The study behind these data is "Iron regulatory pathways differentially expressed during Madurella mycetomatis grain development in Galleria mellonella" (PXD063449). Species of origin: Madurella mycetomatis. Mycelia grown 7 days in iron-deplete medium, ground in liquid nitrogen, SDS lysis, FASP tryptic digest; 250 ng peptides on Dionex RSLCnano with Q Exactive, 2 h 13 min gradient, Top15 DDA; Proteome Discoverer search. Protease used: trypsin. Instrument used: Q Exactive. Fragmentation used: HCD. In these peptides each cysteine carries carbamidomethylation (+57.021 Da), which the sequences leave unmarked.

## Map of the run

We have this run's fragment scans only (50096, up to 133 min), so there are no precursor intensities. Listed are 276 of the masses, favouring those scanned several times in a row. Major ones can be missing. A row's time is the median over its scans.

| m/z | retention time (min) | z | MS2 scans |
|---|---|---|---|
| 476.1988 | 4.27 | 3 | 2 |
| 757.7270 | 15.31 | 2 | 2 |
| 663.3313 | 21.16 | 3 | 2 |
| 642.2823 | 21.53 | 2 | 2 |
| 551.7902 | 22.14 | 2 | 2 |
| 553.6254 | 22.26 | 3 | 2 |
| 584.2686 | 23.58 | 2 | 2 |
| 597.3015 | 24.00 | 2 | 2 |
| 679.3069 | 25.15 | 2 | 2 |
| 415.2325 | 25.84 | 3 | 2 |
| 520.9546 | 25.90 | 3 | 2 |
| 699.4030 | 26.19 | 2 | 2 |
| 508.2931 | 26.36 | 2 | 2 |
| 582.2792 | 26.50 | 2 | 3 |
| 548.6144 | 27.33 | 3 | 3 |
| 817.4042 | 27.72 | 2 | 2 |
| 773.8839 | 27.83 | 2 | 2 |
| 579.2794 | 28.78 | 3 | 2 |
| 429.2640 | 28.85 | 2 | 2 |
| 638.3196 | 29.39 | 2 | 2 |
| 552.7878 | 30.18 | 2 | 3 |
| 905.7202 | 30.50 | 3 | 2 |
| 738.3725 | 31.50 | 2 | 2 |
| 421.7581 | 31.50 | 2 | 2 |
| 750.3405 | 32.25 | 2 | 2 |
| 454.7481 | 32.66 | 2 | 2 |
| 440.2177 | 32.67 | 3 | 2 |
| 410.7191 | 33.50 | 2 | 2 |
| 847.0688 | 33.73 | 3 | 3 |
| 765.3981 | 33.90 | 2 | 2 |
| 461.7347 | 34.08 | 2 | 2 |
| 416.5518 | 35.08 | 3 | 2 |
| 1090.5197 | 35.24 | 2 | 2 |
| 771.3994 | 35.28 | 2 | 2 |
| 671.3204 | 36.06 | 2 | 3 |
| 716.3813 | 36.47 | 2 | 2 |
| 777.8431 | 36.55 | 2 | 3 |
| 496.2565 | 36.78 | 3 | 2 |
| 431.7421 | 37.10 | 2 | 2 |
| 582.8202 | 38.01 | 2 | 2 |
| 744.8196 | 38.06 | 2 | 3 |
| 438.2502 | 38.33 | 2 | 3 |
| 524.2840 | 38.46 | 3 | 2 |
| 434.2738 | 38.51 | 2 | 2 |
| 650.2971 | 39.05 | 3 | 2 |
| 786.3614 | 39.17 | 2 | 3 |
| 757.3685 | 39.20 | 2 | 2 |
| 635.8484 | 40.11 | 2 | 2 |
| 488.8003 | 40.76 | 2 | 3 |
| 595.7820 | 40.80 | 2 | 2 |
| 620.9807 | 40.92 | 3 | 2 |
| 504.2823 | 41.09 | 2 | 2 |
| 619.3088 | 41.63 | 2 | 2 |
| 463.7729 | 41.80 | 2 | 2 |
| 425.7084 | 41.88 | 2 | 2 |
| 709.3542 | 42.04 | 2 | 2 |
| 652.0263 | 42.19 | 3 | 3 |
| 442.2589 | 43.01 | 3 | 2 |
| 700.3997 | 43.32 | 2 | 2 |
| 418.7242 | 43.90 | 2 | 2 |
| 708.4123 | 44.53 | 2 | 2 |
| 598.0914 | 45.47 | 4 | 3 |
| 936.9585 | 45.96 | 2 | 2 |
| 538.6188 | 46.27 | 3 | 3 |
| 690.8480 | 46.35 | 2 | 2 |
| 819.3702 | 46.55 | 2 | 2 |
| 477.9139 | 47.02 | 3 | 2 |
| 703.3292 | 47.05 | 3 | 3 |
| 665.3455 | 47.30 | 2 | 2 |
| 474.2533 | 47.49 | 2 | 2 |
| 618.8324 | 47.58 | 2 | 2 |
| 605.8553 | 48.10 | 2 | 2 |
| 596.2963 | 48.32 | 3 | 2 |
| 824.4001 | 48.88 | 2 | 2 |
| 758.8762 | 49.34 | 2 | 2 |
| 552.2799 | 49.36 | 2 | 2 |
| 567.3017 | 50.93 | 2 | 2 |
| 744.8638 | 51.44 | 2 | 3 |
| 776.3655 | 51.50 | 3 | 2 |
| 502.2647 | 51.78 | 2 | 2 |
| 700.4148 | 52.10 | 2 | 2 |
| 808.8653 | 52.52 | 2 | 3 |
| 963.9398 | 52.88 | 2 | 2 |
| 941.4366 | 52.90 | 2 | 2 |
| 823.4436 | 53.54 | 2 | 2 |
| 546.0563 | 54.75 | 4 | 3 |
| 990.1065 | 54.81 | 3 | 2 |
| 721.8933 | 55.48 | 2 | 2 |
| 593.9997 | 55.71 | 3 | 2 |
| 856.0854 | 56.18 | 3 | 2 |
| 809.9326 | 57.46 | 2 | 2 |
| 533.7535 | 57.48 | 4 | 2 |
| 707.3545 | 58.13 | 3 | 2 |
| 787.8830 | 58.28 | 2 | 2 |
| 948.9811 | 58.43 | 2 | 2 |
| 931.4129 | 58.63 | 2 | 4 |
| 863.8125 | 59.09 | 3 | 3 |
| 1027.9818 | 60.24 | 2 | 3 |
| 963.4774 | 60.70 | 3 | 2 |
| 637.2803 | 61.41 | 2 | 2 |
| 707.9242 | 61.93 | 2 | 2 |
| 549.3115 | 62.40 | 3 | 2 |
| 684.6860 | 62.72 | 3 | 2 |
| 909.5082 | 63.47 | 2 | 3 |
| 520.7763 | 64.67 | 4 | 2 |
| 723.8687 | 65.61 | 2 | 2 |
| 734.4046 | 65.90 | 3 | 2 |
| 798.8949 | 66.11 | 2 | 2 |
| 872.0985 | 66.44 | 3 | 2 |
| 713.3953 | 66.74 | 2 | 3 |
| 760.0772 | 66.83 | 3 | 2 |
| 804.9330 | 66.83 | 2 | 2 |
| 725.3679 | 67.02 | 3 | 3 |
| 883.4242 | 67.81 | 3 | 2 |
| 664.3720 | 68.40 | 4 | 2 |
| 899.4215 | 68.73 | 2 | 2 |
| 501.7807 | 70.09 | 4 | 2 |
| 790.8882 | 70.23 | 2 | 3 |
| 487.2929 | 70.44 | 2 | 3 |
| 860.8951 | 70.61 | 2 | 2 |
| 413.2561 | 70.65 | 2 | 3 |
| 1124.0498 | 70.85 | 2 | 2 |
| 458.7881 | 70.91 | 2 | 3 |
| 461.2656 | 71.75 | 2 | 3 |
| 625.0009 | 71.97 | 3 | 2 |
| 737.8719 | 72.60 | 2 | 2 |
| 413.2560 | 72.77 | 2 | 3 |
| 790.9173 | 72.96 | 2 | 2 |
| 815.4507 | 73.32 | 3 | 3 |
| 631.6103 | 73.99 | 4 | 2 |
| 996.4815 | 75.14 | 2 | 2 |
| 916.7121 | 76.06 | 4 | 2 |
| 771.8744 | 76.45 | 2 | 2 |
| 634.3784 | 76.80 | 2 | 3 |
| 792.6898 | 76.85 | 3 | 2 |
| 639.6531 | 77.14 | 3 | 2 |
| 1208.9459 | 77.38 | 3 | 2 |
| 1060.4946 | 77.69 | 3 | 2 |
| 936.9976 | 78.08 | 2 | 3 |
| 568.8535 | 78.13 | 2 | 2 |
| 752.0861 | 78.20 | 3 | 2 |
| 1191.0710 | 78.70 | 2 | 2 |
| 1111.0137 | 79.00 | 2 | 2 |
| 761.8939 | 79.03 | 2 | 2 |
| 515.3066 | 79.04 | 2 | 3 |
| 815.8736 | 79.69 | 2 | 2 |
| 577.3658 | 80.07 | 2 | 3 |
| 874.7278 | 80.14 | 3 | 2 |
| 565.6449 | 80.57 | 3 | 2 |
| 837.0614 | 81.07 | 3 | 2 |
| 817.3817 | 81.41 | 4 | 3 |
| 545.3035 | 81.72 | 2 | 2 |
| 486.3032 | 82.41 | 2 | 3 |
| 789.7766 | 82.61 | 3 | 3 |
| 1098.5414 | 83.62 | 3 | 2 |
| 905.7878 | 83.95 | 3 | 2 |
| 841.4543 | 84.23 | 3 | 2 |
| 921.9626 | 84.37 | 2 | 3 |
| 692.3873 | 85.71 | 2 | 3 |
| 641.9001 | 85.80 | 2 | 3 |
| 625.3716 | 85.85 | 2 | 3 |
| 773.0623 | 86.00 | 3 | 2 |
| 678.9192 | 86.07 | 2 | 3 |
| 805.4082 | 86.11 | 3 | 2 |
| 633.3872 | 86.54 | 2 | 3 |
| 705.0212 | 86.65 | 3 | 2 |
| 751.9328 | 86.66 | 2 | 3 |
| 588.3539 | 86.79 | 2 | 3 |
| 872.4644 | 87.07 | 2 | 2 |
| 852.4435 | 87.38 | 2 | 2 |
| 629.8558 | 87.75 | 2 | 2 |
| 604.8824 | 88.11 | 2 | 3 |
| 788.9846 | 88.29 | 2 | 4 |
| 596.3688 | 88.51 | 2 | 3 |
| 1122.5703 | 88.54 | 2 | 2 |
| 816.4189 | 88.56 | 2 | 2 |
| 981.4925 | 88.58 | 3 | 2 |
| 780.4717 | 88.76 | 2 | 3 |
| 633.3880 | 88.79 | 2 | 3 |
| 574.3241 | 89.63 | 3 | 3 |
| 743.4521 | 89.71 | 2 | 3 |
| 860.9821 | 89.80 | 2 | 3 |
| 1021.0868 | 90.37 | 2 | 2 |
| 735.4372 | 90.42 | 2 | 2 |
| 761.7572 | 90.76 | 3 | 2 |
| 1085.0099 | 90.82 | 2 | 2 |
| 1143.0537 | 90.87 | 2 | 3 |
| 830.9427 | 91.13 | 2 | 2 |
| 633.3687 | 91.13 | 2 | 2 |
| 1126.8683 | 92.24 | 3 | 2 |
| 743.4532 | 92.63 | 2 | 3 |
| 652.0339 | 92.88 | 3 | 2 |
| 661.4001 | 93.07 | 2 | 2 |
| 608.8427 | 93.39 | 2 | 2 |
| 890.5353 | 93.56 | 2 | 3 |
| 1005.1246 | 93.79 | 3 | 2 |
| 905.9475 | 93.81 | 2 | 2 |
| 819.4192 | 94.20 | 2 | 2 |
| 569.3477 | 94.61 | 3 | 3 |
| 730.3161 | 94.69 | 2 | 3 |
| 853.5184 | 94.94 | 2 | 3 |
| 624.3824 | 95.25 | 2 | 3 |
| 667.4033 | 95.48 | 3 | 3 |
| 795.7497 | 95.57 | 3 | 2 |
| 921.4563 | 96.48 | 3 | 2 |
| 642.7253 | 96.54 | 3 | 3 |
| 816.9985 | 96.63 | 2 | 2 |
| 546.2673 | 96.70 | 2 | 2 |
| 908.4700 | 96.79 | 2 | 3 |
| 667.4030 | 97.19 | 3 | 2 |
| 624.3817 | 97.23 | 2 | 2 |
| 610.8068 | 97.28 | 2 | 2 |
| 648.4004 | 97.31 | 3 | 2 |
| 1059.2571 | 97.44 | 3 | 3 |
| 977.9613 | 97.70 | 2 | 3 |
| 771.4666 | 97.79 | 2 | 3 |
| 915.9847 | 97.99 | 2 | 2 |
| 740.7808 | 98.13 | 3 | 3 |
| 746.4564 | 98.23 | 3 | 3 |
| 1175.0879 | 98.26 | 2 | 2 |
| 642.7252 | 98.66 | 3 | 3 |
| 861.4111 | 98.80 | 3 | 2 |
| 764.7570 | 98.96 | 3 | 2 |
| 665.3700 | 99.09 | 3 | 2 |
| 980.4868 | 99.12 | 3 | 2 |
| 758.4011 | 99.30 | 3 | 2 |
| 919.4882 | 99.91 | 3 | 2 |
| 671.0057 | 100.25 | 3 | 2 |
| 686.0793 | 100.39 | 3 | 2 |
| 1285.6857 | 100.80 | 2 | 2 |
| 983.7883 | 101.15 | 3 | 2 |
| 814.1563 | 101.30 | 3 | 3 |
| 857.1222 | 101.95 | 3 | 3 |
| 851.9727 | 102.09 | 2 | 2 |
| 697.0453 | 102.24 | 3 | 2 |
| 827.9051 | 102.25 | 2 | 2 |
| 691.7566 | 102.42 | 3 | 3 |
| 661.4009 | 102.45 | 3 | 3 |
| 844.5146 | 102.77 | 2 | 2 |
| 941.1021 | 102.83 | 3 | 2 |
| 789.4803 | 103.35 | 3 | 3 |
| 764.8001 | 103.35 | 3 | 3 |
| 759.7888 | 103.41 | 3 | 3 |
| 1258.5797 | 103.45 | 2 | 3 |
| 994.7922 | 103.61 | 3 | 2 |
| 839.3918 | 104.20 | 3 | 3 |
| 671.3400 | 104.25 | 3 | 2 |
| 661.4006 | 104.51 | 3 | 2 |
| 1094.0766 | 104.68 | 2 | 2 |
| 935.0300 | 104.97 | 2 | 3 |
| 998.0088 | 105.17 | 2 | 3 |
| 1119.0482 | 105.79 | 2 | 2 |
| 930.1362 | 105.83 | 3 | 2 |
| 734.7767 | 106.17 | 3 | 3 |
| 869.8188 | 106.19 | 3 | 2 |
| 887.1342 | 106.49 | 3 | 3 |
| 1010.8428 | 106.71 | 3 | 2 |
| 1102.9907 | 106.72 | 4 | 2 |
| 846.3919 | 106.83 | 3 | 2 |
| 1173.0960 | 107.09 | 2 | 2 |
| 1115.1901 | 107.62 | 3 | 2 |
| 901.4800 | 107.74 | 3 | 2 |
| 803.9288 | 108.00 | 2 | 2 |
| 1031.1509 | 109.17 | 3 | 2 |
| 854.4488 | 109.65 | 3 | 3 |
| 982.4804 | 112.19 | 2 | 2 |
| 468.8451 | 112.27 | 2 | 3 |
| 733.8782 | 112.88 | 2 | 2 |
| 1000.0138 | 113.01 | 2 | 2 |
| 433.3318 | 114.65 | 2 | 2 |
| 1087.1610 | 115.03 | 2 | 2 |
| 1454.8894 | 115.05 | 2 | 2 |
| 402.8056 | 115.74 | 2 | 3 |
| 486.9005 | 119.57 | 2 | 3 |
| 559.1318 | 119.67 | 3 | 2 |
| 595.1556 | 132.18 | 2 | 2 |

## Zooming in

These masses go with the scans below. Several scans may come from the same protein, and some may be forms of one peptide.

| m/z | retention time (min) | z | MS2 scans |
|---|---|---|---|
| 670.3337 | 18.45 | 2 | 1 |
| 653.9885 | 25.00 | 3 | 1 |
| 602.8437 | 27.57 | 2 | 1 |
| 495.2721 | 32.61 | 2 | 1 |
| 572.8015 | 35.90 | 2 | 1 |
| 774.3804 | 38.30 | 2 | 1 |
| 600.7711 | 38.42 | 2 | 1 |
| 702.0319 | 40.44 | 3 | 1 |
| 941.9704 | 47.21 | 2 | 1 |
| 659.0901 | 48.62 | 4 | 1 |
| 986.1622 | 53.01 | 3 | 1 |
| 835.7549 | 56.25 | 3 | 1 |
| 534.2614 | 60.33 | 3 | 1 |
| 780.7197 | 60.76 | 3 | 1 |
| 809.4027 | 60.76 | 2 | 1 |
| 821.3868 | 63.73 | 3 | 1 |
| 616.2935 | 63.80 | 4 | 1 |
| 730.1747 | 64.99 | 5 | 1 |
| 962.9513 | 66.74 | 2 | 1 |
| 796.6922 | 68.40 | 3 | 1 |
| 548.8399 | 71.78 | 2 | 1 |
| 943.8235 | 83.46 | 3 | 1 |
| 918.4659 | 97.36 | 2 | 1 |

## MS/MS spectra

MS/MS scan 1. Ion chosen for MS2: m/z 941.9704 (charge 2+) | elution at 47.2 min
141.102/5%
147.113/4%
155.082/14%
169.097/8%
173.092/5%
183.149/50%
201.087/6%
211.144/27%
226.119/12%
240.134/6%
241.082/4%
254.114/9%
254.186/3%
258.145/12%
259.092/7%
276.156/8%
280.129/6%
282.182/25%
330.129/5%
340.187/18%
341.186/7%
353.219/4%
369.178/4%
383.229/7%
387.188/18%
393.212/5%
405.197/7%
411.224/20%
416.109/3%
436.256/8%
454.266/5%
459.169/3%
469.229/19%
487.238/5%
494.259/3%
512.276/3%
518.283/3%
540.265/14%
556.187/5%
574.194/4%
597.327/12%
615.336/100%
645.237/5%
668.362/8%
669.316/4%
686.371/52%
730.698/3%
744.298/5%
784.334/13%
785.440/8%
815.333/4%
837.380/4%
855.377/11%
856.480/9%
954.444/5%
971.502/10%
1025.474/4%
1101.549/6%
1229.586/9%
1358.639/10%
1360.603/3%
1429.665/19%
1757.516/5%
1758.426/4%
Rank 1: ATAPIAEEEDAVAPLEEK
Posterior probability: 0.99
Source protein: NADP-dependent mannitol dehydrogenase (MMYC01_200034, A0A150ASN8)
Fragment assignments: 141.102 [internal-AP-CO]; 147.113 [y1]; 155.082 [b2-H2O]; 169.097 [internal-AP]; 173.092 [b2]; 183.149 [internal-PI-CO]; 201.087 [internal-AE]; 211.144 [internal-PI]; 226.119 [b3-H2O]; 241.082 [internal-EE-H2O]; 258.145 [y2-H2O]; 259.092 [internal-EE]; 276.156 [y2]; 282.182 [internal-API]; 330.129 [internal-AEE]; 340.187 [internal-PLE]; 341.186 [b4]; 353.219 [internal-APIA]; 383.229 [internal-TAPI]; 387.188 [y3-H2O]; 405.197 [y3]; 411.224 [internal-PIAE]; 436.256 [b5-H2O]; 454.266 [b5]; 459.169 [internal-AEEE]; 469.229 [internal-PLEE]; 518.283 [y4]; 540.265 [internal-PIAEE]; 597.327 [y5-H2O]; 615.336 [y5]; 668.362 [y6-H2O]; 686.371 [y6]; 785.440 [y7]; 856.480 [y8]; 971.502 [y9]; 1229.586 [y11]; 1358.639 [y12]; 1429.665 [y13]

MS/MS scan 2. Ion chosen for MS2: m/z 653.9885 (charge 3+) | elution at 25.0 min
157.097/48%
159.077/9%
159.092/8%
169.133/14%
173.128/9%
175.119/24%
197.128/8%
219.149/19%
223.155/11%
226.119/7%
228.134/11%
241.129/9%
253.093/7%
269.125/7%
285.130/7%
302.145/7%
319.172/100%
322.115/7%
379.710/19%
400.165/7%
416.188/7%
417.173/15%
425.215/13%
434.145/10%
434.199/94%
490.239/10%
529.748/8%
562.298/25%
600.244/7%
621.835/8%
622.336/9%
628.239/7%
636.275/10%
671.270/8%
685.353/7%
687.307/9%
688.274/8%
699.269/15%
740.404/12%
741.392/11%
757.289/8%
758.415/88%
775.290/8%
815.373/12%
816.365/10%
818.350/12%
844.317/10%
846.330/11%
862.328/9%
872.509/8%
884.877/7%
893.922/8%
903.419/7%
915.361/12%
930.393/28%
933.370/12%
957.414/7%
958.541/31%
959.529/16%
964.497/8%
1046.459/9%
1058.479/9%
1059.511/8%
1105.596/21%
Rank 1: GVASSNSDHFSIPVKN(deam)GSR
Posterior probability: 0.98
Source protein: NADP-dependent mannitol dehydrogenase (MMYC01_200034, A0A150ASN8)
Fragment assignments: 157.097 [b2]; 159.077 [internal-AS]; 169.133 [internal-PV-CO]; 175.119 [y1]; 197.128 [internal-PV]; 228.134 [b3]; 253.093 [internal-DH]; 302.145 [y3-NH3]; 319.172 [y3]; 379.710 [y7++]; 416.188 [y4-H2O]; 417.173 [y4-NH3]; 434.199 [y4]; 562.298 [y5]; 621.835 [y11++]; 622.336 [y11++ 13C]; 740.404 [y7-H2O]; 741.392 [y7-NH3]; 758.415 [y7]; 893.922 [y17-NH3++]; 958.541 [y9]; 1105.596 [y10]

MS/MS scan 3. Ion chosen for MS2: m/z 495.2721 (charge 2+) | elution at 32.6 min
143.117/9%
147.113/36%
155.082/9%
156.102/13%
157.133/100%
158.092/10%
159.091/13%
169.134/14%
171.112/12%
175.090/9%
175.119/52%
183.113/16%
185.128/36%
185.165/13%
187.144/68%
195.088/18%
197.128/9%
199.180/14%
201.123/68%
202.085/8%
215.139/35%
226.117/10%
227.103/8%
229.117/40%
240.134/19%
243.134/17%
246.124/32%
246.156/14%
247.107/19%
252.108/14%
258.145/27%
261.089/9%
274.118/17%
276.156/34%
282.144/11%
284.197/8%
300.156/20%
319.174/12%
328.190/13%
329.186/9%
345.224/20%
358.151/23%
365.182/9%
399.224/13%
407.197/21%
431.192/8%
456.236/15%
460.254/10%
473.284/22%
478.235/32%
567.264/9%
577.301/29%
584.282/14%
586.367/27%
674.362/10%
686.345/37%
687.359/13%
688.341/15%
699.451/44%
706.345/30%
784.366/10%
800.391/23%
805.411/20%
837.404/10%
Rank 1: ALVEVAMEK
Posterior probability: 0.99
Source protein: Methionine synthase reductase (MMYC01_206904, A0A175W1Q8)
Fragment assignments: 147.113 [y1]; 157.133 [a2]; 185.128 [b2]; 258.145 [y2-H2O]; 276.156 [y2]; 282.144 [internal-EVA-H2O]; 284.197 [b3]; 300.156 [internal-EVA]; 328.190 [internal-VEV]; 399.224 [internal-VEVA]; 407.197 [y3]; 478.235 [y4]; 577.301 [y5]; 688.341 [y6-H2O]; 706.345 [y6]; 805.411 [y7]
Probable second peptide in the scan: QYIIQVAR [z=2] - 175.119 [y1]; 246.156 [y2]; 345.224 [y3]; 473.284 [y4]; 586.367 [y5]; 699.451 [y6]

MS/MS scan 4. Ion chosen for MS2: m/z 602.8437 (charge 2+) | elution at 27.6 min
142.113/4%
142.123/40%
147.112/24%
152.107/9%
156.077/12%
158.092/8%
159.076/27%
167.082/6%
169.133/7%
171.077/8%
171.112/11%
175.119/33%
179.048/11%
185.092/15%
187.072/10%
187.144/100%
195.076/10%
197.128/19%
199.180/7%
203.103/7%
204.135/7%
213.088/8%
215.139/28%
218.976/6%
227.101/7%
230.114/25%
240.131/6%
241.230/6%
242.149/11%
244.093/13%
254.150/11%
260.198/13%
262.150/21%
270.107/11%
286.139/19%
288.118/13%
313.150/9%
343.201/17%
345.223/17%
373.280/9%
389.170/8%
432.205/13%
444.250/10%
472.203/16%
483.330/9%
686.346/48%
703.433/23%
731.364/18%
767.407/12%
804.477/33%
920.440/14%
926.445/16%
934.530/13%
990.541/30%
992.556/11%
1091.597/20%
Rank 1: ITGETTTQLIK
Posterior probability: 0.99
Source protein: Methionine synthase reductase (MMYC01_206904, A0A175W1Q8)
Fragment assignments: 147.112 [y1]; 187.144 [a2]; 197.128 [b2-H2O]; 215.139 [b2]; 254.150 [b3-H2O]; 260.198 [y2]; 270.107 [internal-TGE-H2O]; 288.118 [internal-TGE]; 373.280 [y3]; 432.205 [internal-TTTQ]; 483.330 [y4-H2O]; 703.433 [y6]; 804.477 [y7]; 990.541 [y9]; 1091.597 [y10]

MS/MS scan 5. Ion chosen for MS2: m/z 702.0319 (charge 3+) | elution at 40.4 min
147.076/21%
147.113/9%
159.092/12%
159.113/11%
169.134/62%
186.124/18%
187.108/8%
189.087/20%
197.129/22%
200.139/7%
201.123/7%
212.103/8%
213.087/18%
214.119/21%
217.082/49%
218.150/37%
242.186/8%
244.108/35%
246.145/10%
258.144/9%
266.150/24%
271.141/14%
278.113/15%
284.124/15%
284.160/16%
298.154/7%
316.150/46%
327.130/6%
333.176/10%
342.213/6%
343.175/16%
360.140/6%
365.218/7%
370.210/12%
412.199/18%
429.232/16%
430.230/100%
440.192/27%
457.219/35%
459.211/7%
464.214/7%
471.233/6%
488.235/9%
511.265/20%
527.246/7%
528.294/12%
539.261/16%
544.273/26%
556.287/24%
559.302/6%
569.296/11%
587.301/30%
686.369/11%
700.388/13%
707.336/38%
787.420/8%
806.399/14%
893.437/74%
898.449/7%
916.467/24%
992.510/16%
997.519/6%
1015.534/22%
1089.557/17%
Rank 1: SEVIKETEVPVSVYNPDAK
Posterior probability: 0.99
Source protein: NADP-dependent mannitol dehydrogenase (MMYC01_200034, A0A150ASN8)
Fragment assignments: 147.113 [y1]; 159.113 [internal-VS-CO]; 169.134 [internal-VP-CO]; 187.108 [internal-VS]; 189.087 [a2]; 197.129 [internal-VP]; 200.139 [y2-H2O]; 201.123 [y2-NH3]; 212.103 [internal-NP]; 213.087 [internal-PD]; 217.082 [b2]; 218.150 [y2]; 242.186 [internal-IK]; 258.144 [internal-KE]; 266.150 [internal-PVS-H2O]; 278.113 [internal-YN]; 284.124 [internal-PDA]; 284.160 [internal-PVS]; 316.150 [b3]; 327.130 [internal-NPD]; 333.176 [y3]; 360.140 [internal-ETE]; 429.232 [b4]; 430.230 [y4]; 459.211 [internal-ETEV]; 464.214 [internal-SVYN]; 488.235 [internal-KETE]; 527.246 [y5-NH3]; 544.273 [y5]; 686.369 [b6]; 707.336 [y6]; 787.420 [b7]; 806.399 [y7]; 893.437 [y8]; 898.449 [b8-H2O]; 916.467 [b8]; 992.510 [y9]; 997.519 [b9-H2O]; 1015.534 [b9]; 1089.557 [y10]

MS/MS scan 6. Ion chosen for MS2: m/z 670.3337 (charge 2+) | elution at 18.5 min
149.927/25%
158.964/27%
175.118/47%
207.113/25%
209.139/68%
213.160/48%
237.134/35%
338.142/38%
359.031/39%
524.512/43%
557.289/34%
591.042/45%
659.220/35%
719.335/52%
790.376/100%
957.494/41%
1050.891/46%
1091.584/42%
Rank 1: VLAEHATAENER
Posterior probability: 0.85
Source protein: Methionine synthase reductase (MMYC01_206904, A0A175W1Q8)
Fragment assignments: 175.118 [y1]; 213.160 [b2]; 719.335 [y6]; 790.376 [y7]

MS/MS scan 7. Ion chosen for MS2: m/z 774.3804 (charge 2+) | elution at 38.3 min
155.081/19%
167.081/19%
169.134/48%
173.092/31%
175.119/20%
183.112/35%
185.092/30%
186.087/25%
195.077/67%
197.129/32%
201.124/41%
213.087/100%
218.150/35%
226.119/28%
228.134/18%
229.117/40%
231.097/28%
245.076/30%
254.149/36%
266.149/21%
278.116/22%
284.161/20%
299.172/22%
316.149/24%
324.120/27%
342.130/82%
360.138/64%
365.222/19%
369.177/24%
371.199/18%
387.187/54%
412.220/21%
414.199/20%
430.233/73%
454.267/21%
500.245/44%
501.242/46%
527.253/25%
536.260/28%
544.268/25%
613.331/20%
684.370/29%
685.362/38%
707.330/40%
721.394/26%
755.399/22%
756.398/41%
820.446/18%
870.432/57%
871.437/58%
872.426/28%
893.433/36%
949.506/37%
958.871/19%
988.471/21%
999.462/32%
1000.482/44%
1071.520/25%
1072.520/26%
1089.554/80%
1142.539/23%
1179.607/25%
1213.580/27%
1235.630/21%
Against scan 5, this peptide measures about 556.33 Da lighter. Shared peaks include that scan's y2, y4, y5, y6, y8 and y10. Moved by the same mass: scan 5's b7 to 231.097 (b2 here), b8 to 360.138 (b3 here).
Rank 1: ETEVPVSVYNPDAK
Posterior probability: 0.98
Source protein: NADP-dependent mannitol dehydrogenase (MMYC01_200034, A0A150ASN8)
Fragment assignments: 201.124 [y2-NH3]; 213.087 [b2-H2O]; 218.150 [y2]; 231.097 [b2]; 266.149 [internal-PVS-H2O]; 284.161 [internal-PVS]; 316.149 [y3-NH3]; 342.130 [b3-H2O]; 360.138 [b3]; 412.220 [y4-H2O]; 430.233 [y4]; 527.253 [y5-NH3]; 544.268 [y5]; 707.330 [y6]; 893.433 [y8]; 1072.520 [y10-NH3]; 1089.554 [y10]

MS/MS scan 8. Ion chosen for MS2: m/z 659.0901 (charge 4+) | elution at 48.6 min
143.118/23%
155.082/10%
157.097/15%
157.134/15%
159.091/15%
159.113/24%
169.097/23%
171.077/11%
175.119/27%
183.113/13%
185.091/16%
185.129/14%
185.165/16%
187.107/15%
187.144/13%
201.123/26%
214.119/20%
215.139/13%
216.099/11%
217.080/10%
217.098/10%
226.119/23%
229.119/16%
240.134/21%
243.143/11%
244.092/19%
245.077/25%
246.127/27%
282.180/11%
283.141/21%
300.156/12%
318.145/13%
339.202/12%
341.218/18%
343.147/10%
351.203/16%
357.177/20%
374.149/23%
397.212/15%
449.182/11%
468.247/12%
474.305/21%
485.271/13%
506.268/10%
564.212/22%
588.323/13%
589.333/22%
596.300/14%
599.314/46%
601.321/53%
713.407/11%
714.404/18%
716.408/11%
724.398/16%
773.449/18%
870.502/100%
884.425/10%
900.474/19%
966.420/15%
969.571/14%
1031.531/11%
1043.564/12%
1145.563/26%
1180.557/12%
Rank 1: VNCISPGYMDTALNKVPALDAQKK
Posterior probability: 0.90
Source protein: NADP-dependent mannitol dehydrogenase (MMYC01_200034, A0A150ASN8)
Fragment assignments: 214.119 [b2]; 374.149 [b3]; 474.305 [y4]; 589.333 [y5]; 773.449 [y7]; 870.502 [y8]; 969.571 [y9]

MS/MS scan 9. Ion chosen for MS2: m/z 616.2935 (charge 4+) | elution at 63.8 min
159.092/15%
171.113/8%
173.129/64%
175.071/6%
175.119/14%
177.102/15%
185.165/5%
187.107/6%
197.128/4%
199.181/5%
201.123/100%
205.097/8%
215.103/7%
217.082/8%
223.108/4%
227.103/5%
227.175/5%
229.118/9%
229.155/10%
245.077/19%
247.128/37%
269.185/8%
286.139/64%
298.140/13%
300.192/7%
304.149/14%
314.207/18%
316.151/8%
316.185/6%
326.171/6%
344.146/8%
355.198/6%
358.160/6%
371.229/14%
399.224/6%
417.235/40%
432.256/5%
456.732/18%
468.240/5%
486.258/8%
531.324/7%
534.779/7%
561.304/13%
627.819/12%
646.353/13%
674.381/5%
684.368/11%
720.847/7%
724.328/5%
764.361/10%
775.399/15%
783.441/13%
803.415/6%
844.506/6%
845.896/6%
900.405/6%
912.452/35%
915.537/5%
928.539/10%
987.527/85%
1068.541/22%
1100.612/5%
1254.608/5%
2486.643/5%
Rank 1: DSLVDELYSGEWGVHEDEVKR
Posterior probability: 0.98
Source protein: Methionine synthase reductase (MMYC01_206904, A0A175W1Q8)
Fragment assignments: 159.092 [W immonium]; 175.071 [a2]; 175.119 [y1]; 298.140 [b3-H2O]; 300.192 [internal-SLV]; 316.151 [b3]; 344.146 [internal-VDE]; 358.160 [internal-DEL]; 456.732 [y7++]; 531.324 [y4]; 534.779 [y9++]; 627.819 [y10++]; 646.353 [y5]; 720.847 [y12++]; 764.361 [y13++]; 775.399 [y6]; 845.896 [y14++]; 912.452 [y7]; 1068.541 [y9]; 1254.608 [y10]

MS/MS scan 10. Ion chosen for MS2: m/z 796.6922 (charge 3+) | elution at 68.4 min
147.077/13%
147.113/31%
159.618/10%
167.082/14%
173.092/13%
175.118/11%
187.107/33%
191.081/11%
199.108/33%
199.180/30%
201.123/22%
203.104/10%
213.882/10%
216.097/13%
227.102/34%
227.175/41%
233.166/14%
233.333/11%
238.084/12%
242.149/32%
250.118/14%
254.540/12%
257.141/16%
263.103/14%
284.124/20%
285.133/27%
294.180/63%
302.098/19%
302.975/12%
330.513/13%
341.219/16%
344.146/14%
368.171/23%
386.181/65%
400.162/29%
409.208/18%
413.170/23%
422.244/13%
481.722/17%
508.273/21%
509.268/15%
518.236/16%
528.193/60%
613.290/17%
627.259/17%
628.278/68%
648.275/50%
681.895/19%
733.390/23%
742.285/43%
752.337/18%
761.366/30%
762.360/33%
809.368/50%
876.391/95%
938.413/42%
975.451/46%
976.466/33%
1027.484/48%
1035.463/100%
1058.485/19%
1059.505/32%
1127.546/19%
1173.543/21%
Rank 1: TFHFDLDVTNYPEGEDVDFK
Posterior probability: 0.99
Source protein: Methionine synthase reductase (MMYC01_206904, A0A175W1Q8)
Fragment assignments: 147.113 [y1]; 199.108 [internal-PE-CO]; 201.123 [internal-VT]; 216.097 [internal-TN]; 227.102 [internal-PE]; 257.141 [internal-FH-CO]; 263.103 [internal-FD]; 284.124 [internal-PEG]; 285.133 [internal-FH]; 294.180 [y2]; 302.098 [internal-GED]; 344.146 [internal-DLD]; 368.171 [b3-H2O]; 386.181 [b3]; 400.162 [internal-HFD]; 409.208 [y3]; 508.273 [y4]; 518.236 [y9++]; 528.193 [internal-PEGED]; 627.259 [internal-PEGEDV]; 648.275 [b5]; 752.337 [y6]; 761.366 [b6]; 809.368 [y7]; 876.391 [b7]; 938.413 [y8]; 975.451 [b8]; 1035.463 [y9]; 1058.485 [b9-H2O]

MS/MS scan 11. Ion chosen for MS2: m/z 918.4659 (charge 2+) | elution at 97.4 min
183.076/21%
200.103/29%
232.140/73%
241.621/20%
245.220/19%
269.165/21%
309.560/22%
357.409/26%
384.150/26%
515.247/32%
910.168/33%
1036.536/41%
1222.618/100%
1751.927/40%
Rank 1: AQSDLVWYIINSVDGR
Posterior probability: 0.90
Source protein: Methionine synthase reductase (MMYC01_206904, A0A175W1Q8)
Fragment assignments: 183.076 [b2-NH3]; 200.103 [b2]; 232.140 [y2]; 384.150 [b4-H2O]; 515.247 [b5]; 1036.536 [y9]; 1222.618 [y10]

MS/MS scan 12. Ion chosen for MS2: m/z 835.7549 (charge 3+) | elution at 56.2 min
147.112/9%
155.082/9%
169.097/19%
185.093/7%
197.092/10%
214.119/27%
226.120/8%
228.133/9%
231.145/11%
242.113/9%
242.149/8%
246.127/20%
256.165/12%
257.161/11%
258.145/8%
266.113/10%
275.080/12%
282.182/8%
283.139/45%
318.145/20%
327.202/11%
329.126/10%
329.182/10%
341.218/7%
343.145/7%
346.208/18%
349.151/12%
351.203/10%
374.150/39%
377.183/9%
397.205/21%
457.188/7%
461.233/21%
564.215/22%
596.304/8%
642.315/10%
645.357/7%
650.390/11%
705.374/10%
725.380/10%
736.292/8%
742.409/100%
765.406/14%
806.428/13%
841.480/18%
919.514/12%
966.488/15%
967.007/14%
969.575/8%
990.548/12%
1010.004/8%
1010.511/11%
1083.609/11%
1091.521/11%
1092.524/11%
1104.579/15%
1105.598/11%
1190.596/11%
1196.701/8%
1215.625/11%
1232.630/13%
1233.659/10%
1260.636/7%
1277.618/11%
Compared with scan 8, this peptide measures about 128.09 Da lighter. Recurring here: that scan's b2 and b3. Moved by the same mass: that scan's y4 to 346.208 (y3 here), y5 to 461.233 (y4 here), y7 to 645.357 (y6 here), y8 to 742.409 (y7 here), y9 to 841.480 (y8 here).
Rank 1: VNCISPGYMDTALNKVPALDAQK
Posterior probability: 0.99
Source protein: NADP-dependent mannitol dehydrogenase (MMYC01_200034, A0A150ASN8)
Fragment assignments: 147.112 [y1]; 197.092 [b2-NH3]; 214.119 [b2]; 242.113 [internal-SPG]; 257.161 [y2-H2O]; 258.145 [y2-NH3]; 282.182 [internal-PAL]; 318.145 [internal-PGY]; 329.182 [y3-NH3]; 346.208 [y3]; 374.150 [b3]; 397.205 [internal-PALD]; 461.233 [y4]; 564.215 [internal-PGYMD]; 596.304 [internal-PALDAQ]; 645.357 [y6]; 725.380 [y7-NH3]; 742.409 [y7]; 841.480 [y8]; 969.575 [y9]; 1010.004 [y19++]; 1010.511 [y19++ 13C]; 1083.609 [y10]; 1196.701 [y11]

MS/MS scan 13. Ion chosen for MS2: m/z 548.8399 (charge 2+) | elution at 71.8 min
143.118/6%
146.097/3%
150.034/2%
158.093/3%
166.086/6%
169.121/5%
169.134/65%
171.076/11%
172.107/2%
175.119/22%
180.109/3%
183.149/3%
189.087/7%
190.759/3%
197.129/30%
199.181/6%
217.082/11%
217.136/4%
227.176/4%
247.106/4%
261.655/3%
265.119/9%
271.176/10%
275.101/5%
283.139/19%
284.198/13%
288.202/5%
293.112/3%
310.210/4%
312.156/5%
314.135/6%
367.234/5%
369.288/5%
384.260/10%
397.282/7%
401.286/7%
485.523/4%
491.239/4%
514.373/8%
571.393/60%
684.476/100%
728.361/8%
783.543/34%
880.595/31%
Rank 1: TDPVLGILLR
Posterior probability: 0.99
Source protein: Sterol-4-alpha-carboxylate 3-dehydrogenase, decarboxylating (MMYC01_206337, A0A175W1B9)
Fragment assignments: 158.093 [y1-NH3]; 169.134 [internal-PV-CO]; 175.119 [y1]; 189.087 [a2]; 197.129 [internal-PV]; 199.181 [internal-IL-CO]; 217.082 [b2]; 227.176 [internal-IL]; 271.176 [y2-NH3]; 284.198 [internal-LGI]; 288.202 [y2]; 310.210 [internal-PVL]; 312.156 [internal-DPV]; 314.135 [b3]; 367.234 [internal-PVLG]; 384.260 [y3-NH3]; 397.282 [internal-LGIL]; 401.286 [y3]; 514.373 [y4]; 571.393 [y5]; 684.476 [y6]; 783.543 [y7]; 880.595 [y8]

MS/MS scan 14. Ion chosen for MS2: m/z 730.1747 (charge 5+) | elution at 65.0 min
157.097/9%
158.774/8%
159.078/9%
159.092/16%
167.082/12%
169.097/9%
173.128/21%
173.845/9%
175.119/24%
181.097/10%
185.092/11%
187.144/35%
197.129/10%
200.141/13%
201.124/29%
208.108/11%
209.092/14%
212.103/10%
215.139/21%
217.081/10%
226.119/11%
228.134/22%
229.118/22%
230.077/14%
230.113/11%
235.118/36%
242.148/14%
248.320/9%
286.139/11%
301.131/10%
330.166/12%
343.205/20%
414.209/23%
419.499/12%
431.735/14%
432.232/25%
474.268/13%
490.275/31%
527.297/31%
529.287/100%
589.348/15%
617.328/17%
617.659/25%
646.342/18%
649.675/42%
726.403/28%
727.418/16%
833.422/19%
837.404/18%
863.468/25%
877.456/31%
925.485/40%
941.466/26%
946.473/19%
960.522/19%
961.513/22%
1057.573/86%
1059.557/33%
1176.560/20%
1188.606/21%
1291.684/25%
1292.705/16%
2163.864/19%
Rank 1: TLDNLSLEDLDTQIQPPSFVQPHPPHHVFPAR with an M+1 precursor
Posterior probability: 0.85
Source protein: Methionine synthase reductase (MMYC01_206904, A0A175W1Q8)
Fragment assignments: 157.097 [internal-PS-CO]; 167.082 [internal-PS-H2O]; 169.097 [internal-PA]; 173.128 [internal-LS-CO]; 175.119 [y1]; 185.092 [internal-PS]; 187.144 [a2]; 197.129 [b2-H2O]; 200.141 [internal-NL-CO]; 201.124 [internal-LS]; 212.103 [internal-TQ-H2O]; 215.139 [b2]; 217.081 [internal-DT]; 226.119 [internal-QP]; 228.134 [internal-NL]; 229.118 [internal-LD]; 230.077 [internal-DN]; 230.113 [internal-TQ]; 235.118 [internal-PH]; 242.148 [internal-QI]; 330.166 [b3]; 343.205 [y3]; 432.232 [y7++]; 490.275 [y4]; 529.287 [y9++]; 589.348 [y5]; 617.328 [y16+++]; 617.659 [y16+++ 13C]; 646.342 [y11++]; 649.675 [y17+++]; 726.403 [y6]; 863.468 [y7]; 925.485 [y16++]; 960.522 [y8]; 1057.573 [y9]; 1291.684 [y11]

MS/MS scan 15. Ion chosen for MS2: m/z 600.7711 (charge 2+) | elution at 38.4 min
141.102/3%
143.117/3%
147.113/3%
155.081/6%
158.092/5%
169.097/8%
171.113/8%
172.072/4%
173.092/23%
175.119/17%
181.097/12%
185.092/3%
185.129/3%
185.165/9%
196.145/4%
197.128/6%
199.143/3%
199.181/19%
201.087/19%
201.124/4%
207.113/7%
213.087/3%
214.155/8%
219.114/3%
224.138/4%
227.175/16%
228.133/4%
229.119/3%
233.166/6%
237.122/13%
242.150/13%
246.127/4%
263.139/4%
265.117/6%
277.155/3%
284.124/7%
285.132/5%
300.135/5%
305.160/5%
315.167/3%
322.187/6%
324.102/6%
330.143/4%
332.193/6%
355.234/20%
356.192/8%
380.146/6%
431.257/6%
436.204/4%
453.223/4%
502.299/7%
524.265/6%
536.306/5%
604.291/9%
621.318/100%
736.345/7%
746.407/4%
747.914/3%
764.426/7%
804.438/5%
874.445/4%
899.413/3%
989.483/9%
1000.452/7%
Rank 1: AETYDPAMFR
Posterior probability: 0.99
Source protein: NADP-dependent mannitol dehydrogenase (MMYC01_200034, A0A150ASN8)
Fragment assignments: 141.102 [internal-PA-CO]; 158.092 [y1-NH3]; 169.097 [internal-PA]; 173.092 [a2]; 175.119 [y1]; 185.092 [internal-DP-CO]; 201.087 [b2]; 213.087 [internal-DP]; 237.122 [internal-TY-CO]; 265.117 [internal-TY]; 284.124 [b3-H2O]; 300.135 [internal-PAM]; 305.160 [y2-NH3]; 322.187 [y2]; 380.146 [internal-TYD]; 436.204 [y3-NH3]; 453.223 [y3]; 524.265 [y4]; 604.291 [y5-NH3]; 621.318 [y5]; 736.345 [y6]; 899.413 [y7]; 1000.452 [y8]

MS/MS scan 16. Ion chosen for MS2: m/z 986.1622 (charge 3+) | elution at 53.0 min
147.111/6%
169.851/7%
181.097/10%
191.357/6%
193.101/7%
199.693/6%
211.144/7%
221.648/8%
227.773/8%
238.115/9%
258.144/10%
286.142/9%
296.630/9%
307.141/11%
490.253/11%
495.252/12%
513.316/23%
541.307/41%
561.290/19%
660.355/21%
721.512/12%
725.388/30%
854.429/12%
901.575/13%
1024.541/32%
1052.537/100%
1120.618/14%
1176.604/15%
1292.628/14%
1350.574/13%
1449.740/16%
Rank 1: RPSSIPSPTEPGTSLGTDGSTASLVADVEK
Posterior probability: 0.90
Source protein: Methionine synthase reductase (MMYC01_206904, A0A175W1Q8)
Fragment assignments: 147.111 [y1]; 211.144 [internal-IP]; 258.144 [y2-H2O]; 490.253 [y4]; 513.316 [a5]; 541.307 [b5]; 561.290 [y5]; 660.355 [y6]; 725.388 [b7]; 1024.541 [a10]; 1052.537 [b10]; 1176.604 [y12]

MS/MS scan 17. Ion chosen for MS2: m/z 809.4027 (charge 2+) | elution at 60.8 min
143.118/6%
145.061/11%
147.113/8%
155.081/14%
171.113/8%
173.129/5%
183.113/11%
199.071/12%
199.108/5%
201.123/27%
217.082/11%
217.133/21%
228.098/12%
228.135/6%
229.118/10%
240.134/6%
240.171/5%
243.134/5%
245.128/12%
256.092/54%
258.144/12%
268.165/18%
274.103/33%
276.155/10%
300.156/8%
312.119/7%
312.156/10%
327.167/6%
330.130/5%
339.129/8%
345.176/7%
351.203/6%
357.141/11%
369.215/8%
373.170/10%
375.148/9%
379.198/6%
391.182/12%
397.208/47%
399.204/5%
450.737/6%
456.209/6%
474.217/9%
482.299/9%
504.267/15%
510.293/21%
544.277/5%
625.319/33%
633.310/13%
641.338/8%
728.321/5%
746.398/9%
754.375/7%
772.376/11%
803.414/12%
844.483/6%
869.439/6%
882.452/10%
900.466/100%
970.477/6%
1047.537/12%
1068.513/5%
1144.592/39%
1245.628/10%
Rank 1: no reliable match

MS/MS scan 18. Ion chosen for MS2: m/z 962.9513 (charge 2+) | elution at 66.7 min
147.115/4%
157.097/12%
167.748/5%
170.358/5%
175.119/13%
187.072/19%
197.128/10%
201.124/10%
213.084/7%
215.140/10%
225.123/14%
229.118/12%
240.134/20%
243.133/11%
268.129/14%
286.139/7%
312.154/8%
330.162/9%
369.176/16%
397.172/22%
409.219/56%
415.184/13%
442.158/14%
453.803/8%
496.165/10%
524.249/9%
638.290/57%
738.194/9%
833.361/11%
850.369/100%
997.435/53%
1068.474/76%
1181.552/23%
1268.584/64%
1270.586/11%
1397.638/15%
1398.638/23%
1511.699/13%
Rank 1: EGVELESIAFPDNDAYR
Posterior probability: 0.99
Source protein: Methionine synthase reductase (MMYC01_206904, A0A175W1Q8)
Fragment assignments: 157.097 [internal-GV]; 175.119 [y1]; 187.072 [b2]; 201.124 [internal-SI]; 215.140 [internal-EL-CO]; 225.123 [internal-EL-H2O]; 229.118 [internal-VE]; 243.133 [internal-EL]; 268.129 [b3-H2O]; 286.139 [b3]; 397.172 [b4-H2O]; 409.219 [y3]; 415.184 [b4]; 442.158 [internal-PDND]; 524.249 [y4]; 638.290 [y5]; 850.369 [y7]; 997.435 [y8]; 1068.474 [y9]; 1181.552 [y10]; 1268.584 [y11]; 1397.638 [y12]; 1398.638 [y12 13C]

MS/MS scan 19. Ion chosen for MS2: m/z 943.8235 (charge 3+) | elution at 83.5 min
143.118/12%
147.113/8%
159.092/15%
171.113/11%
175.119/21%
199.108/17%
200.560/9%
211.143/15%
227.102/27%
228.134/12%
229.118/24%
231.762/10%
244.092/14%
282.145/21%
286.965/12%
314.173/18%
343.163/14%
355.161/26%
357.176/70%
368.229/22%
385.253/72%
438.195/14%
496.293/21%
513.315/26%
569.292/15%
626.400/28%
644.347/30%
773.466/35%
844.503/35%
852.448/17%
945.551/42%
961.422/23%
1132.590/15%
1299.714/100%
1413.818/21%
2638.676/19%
Rank 1: IDQVPTTLSSVCDLPEQTAFLQPLR with an M+1 precursor
Posterior probability: 0.90
Source protein: Methionine synthase reductase (MMYC01_206904, A0A175W1Q8)
Fragment assignments: 171.113 [internal-PT-CO]; 175.119 [y1]; 199.108 [internal-PT]; 211.143 [internal-LP]; 227.102 [internal-PE]; 228.134 [internal-QV]; 229.118 [b2]; 244.092 [internal-DQ]; 343.163 [internal-DQV]; 355.161 [internal-PEQ]; 357.176 [b3]; 368.229 [y3-NH3]; 385.253 [y3]; 513.315 [y4]; 626.400 [y5]; 773.466 [y6]; 844.503 [y7]; 945.551 [y8]; 1299.714 [y11]

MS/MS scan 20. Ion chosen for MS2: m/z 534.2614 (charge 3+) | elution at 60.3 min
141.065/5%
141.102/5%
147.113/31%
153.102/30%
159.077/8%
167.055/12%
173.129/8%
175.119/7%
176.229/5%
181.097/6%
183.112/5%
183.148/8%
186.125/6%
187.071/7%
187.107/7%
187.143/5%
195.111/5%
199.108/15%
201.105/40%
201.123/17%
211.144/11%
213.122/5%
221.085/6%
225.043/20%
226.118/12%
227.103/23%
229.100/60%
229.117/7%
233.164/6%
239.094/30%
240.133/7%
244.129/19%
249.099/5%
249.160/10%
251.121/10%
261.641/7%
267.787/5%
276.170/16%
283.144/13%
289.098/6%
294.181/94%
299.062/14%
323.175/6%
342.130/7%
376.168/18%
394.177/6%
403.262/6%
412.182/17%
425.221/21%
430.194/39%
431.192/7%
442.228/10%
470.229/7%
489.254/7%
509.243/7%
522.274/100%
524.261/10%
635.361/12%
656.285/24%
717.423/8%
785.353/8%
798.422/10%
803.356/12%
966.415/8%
Rank 1: GEKDPEFYIPMFK
Posterior probability: 0.99
Source protein: Methionine synthase reductase (MMYC01_206904, A0A175W1Q8)
Fragment assignments: 147.113 [y1]; 159.077 [a2]; 183.148 [internal-IP-CO]; 187.071 [b2]; 199.108 [internal-PE-CO]; 201.105 [internal-PM-CO]; 211.144 [internal-IP]; 227.103 [internal-PE]; 229.100 [internal-PM]; 244.129 [internal-KD]; 261.641 [y4++]; 276.170 [y2-H2O]; 294.181 [y2]; 342.130 [internal-DPE]; 376.168 [internal-PMF]; 412.182 [b4-H2O]; 425.221 [y3]; 430.194 [b4]; 489.254 [internal-IPMF]; 522.274 [y4]; 635.361 [y5]; 656.285 [b6]; 785.353 [b7-H2O]; 798.422 [y6]; 803.356 [b7]; 966.415 [b8]

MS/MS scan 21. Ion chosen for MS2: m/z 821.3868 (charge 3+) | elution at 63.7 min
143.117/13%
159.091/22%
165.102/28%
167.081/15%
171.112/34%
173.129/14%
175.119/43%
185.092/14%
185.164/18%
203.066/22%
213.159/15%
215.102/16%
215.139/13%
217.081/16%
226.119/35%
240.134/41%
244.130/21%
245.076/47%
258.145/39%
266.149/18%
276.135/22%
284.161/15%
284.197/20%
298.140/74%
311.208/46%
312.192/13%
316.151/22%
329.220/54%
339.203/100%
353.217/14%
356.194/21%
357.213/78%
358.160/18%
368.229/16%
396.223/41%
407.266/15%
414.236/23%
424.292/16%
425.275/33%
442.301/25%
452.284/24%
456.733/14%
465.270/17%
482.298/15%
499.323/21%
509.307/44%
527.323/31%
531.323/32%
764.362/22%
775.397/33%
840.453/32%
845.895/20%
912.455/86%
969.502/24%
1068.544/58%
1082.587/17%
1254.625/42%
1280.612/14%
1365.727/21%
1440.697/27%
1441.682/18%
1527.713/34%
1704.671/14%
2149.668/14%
Same neutral mass as scan 9, in a different charge state and at about the same time. Shared peaks include that scan's y4, y6, y7, y7++, y9, y10, y13++ and y14++.
Rank 1: DSLVDELYSGEWGVHEDEVKR
Posterior probability: 0.99
Source protein: Methionine synthase reductase (MMYC01_206904, A0A175W1Q8)
Fragment assignments: 159.091 [W immonium]; 175.119 [y1]; 203.066 [b2]; 298.140 [b3-H2O]; 316.151 [b3]; 339.203 [internal-EVK-H2O]; 357.213 [internal-EVK]; 358.160 [internal-DEL]; 456.733 [y7++]; 531.323 [y4]; 764.362 [y13++]; 775.397 [y6]; 845.895 [y14++]; 912.455 [y7]; 1068.544 [y9]; 1254.625 [y10]; 1440.697 [y12]; 1527.713 [y13]

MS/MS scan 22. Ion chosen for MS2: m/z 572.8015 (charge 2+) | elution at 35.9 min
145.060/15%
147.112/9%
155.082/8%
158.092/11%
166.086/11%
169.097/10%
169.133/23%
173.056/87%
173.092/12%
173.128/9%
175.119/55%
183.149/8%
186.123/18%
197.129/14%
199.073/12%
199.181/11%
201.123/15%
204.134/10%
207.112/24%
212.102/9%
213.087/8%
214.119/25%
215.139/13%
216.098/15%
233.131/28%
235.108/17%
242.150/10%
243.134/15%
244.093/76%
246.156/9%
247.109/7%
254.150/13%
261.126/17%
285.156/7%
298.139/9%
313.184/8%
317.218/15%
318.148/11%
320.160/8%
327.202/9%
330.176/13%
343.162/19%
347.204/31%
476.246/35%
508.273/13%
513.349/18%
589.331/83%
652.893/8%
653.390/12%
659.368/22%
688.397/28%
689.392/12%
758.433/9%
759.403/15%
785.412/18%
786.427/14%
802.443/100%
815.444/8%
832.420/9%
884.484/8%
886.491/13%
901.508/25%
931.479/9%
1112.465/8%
Rank 1: DGAVNVLETAR
Posterior probability: 0.99
Source protein: Sterol-4-alpha-carboxylate 3-dehydrogenase, decarboxylating (MMYC01_206337, A0A175W1B9)
Fragment assignments: 145.060 [a2]; 155.082 [internal-TA-H2O]; 158.092 [y1-NH3]; 173.056 [b2]; 173.092 [internal-TA]; 175.119 [y1]; 186.123 [internal-VN-CO]; 214.119 [internal-VN]; 215.139 [internal-LE-CO]; 216.098 [a3]; 243.134 [internal-LE]; 244.093 [b3]; 246.156 [y2]; 285.156 [internal-AVN]; 313.184 [internal-VNV]; 327.202 [internal-NVL]; 330.176 [y3-NH3]; 343.162 [b4]; 347.204 [y3]; 476.246 [y4]; 589.331 [y5]; 688.397 [y6]; 785.412 [y7-NH3]; 802.443 [y7]; 884.484 [y8-NH3]; 901.508 [y8]

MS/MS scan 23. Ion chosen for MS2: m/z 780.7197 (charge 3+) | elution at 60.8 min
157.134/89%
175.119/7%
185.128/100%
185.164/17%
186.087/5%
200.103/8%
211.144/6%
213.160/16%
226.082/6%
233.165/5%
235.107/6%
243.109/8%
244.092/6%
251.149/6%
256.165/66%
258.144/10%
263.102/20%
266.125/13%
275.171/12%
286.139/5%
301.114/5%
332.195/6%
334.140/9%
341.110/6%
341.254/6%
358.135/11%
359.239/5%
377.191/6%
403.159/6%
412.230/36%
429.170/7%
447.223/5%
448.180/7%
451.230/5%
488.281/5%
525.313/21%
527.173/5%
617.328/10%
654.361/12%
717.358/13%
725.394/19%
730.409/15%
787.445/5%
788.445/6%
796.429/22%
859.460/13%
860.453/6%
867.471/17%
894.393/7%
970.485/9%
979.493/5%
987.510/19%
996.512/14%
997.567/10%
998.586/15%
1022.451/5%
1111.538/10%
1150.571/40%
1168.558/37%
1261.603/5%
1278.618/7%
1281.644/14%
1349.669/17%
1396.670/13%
Rank 1: AIAIFDANQDLGDEAAAELHQK
Posterior probability: 0.99
Source protein: NADP-dependent mannitol dehydrogenase (MMYC01_200034, A0A150ASN8)
Fragment assignments: 157.134 [a2]; 185.128 [b2]; 186.087 [internal-AN]; 235.107 [internal-FD-CO]; 243.109 [internal-NQ]; 244.092 [internal-QD]; 251.149 [internal-LH]; 256.165 [b3]; 258.144 [y2-NH3]; 263.102 [internal-FD]; 266.125 [internal-HQ]; 275.171 [y2]; 286.139 [internal-DLG]; 301.114 [internal-DAN]; 332.195 [internal-AIF]; 334.140 [internal-FDA]; 358.135 [internal-NQD]; 412.230 [y3]; 429.170 [internal-DANQ]; 447.223 [internal-AIFD]; 448.180 [internal-FDAN]; 451.230 [internal-AELH]; 525.313 [y4]; 654.361 [y5]; 725.394 [y6]; 796.429 [y7]; 867.471 [y8]; 979.493 [y9-NH3]; 996.512 [y9]; 1111.538 [y10]; 1168.558 [y11]; 1281.644 [y12]; 1396.670 [y13]

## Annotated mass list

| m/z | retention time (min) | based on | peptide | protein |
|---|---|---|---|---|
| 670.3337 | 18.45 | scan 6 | VLAEHATAENER | Methionine synthase reductase (A0A175W1Q8) |
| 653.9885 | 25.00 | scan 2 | GVASSNSDHFSIPVKN(deam)GSR | NADP-dependent mannitol dehydrogenase (A0A150ASN8) |
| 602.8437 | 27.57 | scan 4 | ITGETTTQLIK | Methionine synthase reductase (A0A175W1Q8) |
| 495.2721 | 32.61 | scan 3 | ALVEVAMEK | Methionine synthase reductase (A0A175W1Q8) |
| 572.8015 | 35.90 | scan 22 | DGAVNVLETAR | Sterol-4-alpha-carboxylate 3-dehydrogenase, decarboxylating (A0A175W1B9) |
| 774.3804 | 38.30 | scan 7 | ETEVPVSVYNPDAK | NADP-dependent mannitol dehydrogenase (A0A150ASN8) |
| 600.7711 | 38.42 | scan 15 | AETYDPAMFR | NADP-dependent mannitol dehydrogenase (A0A150ASN8) |
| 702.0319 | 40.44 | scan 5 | SEVIKETEVPVSVYNPDAK | NADP-dependent mannitol dehydrogenase (A0A150ASN8) |
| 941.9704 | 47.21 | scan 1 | ATAPIAEEEDAVAPLEEK | NADP-dependent mannitol dehydrogenase (A0A150ASN8) |
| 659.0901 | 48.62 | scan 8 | VNCISPGYMDTALNKVPALDAQKK | NADP-dependent mannitol dehydrogenase (A0A150ASN8) |
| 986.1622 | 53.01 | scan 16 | RPSSIPSPTEPGTSLGTDGSTASLVADVEK | Methionine synthase reductase (A0A175W1Q8) |
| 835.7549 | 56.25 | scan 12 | VNCISPGYMDTALNKVPALDAQK | NADP-dependent mannitol dehydrogenase (A0A150ASN8) |
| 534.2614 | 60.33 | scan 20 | GEKDPEFYIPMFK | Methionine synthase reductase (A0A175W1Q8) |
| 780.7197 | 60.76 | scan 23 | AIAIFDANQDLGDEAAAELHQK | NADP-dependent mannitol dehydrogenase (A0A150ASN8) |
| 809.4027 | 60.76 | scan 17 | unknown | - |
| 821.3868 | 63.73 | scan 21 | DSLVDELYSGEWGVHEDEVKR | Methionine synthase reductase (A0A175W1Q8) |
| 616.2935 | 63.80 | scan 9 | DSLVDELYSGEWGVHEDEVKR | Methionine synthase reductase (A0A175W1Q8) |
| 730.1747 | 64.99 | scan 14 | TLDNLSLEDLDTQIQPPSFVQPHPPHHVFPAR with an M+1 precursor | Methionine synthase reductase (A0A175W1Q8) |
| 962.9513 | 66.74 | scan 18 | EGVELESIAFPDNDAYR | Methionine synthase reductase (A0A175W1Q8) |
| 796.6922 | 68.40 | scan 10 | TFHFDLDVTNYPEGEDVDFK | Methionine synthase reductase (A0A175W1Q8) |
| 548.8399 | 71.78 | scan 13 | TDPVLGILLR | Sterol-4-alpha-carboxylate 3-dehydrogenase, decarboxylating (A0A175W1B9) |
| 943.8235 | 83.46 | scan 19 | IDQVPTTLSSVCDLPEQTAFLQPLR with an M+1 precursor | Methionine synthase reductase (A0A175W1Q8) |
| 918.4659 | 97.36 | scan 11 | AQSDLVWYIINSVDGR | Methionine synthase reductase (A0A175W1Q8) |

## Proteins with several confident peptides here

- Scans 1, 2, 5, 7, 8, 12, 15 and 23: 8 peptides of NADP-dependent mannitol dehydrogenase (MMYC01_200034, A0A150ASN8). These scans cover residues 43-98, 141-162, 210-219 and 294-317 of its 363 residues.
- Scans 3, 4, 6, 9, 10, 11, 14, 16, 18, 19, 20 and 21: 11 peptides of Methionine synthase reductase (MMYC01_206904, A0A175W1Q8). These scans cover residues 70-80, 96-112, 118-204, 220-239, 320-331, 446-458, 512-532, 550-565 and 582-590 of its 616 residues.
- Scans 13 and 22: 2 peptides of Sterol-4-alpha-carboxylate 3-dehydrogenase, decarboxylating (MMYC01_206337, A0A175W1B9). These scans cover residues 177-187 and 279-288 of its 487 residues.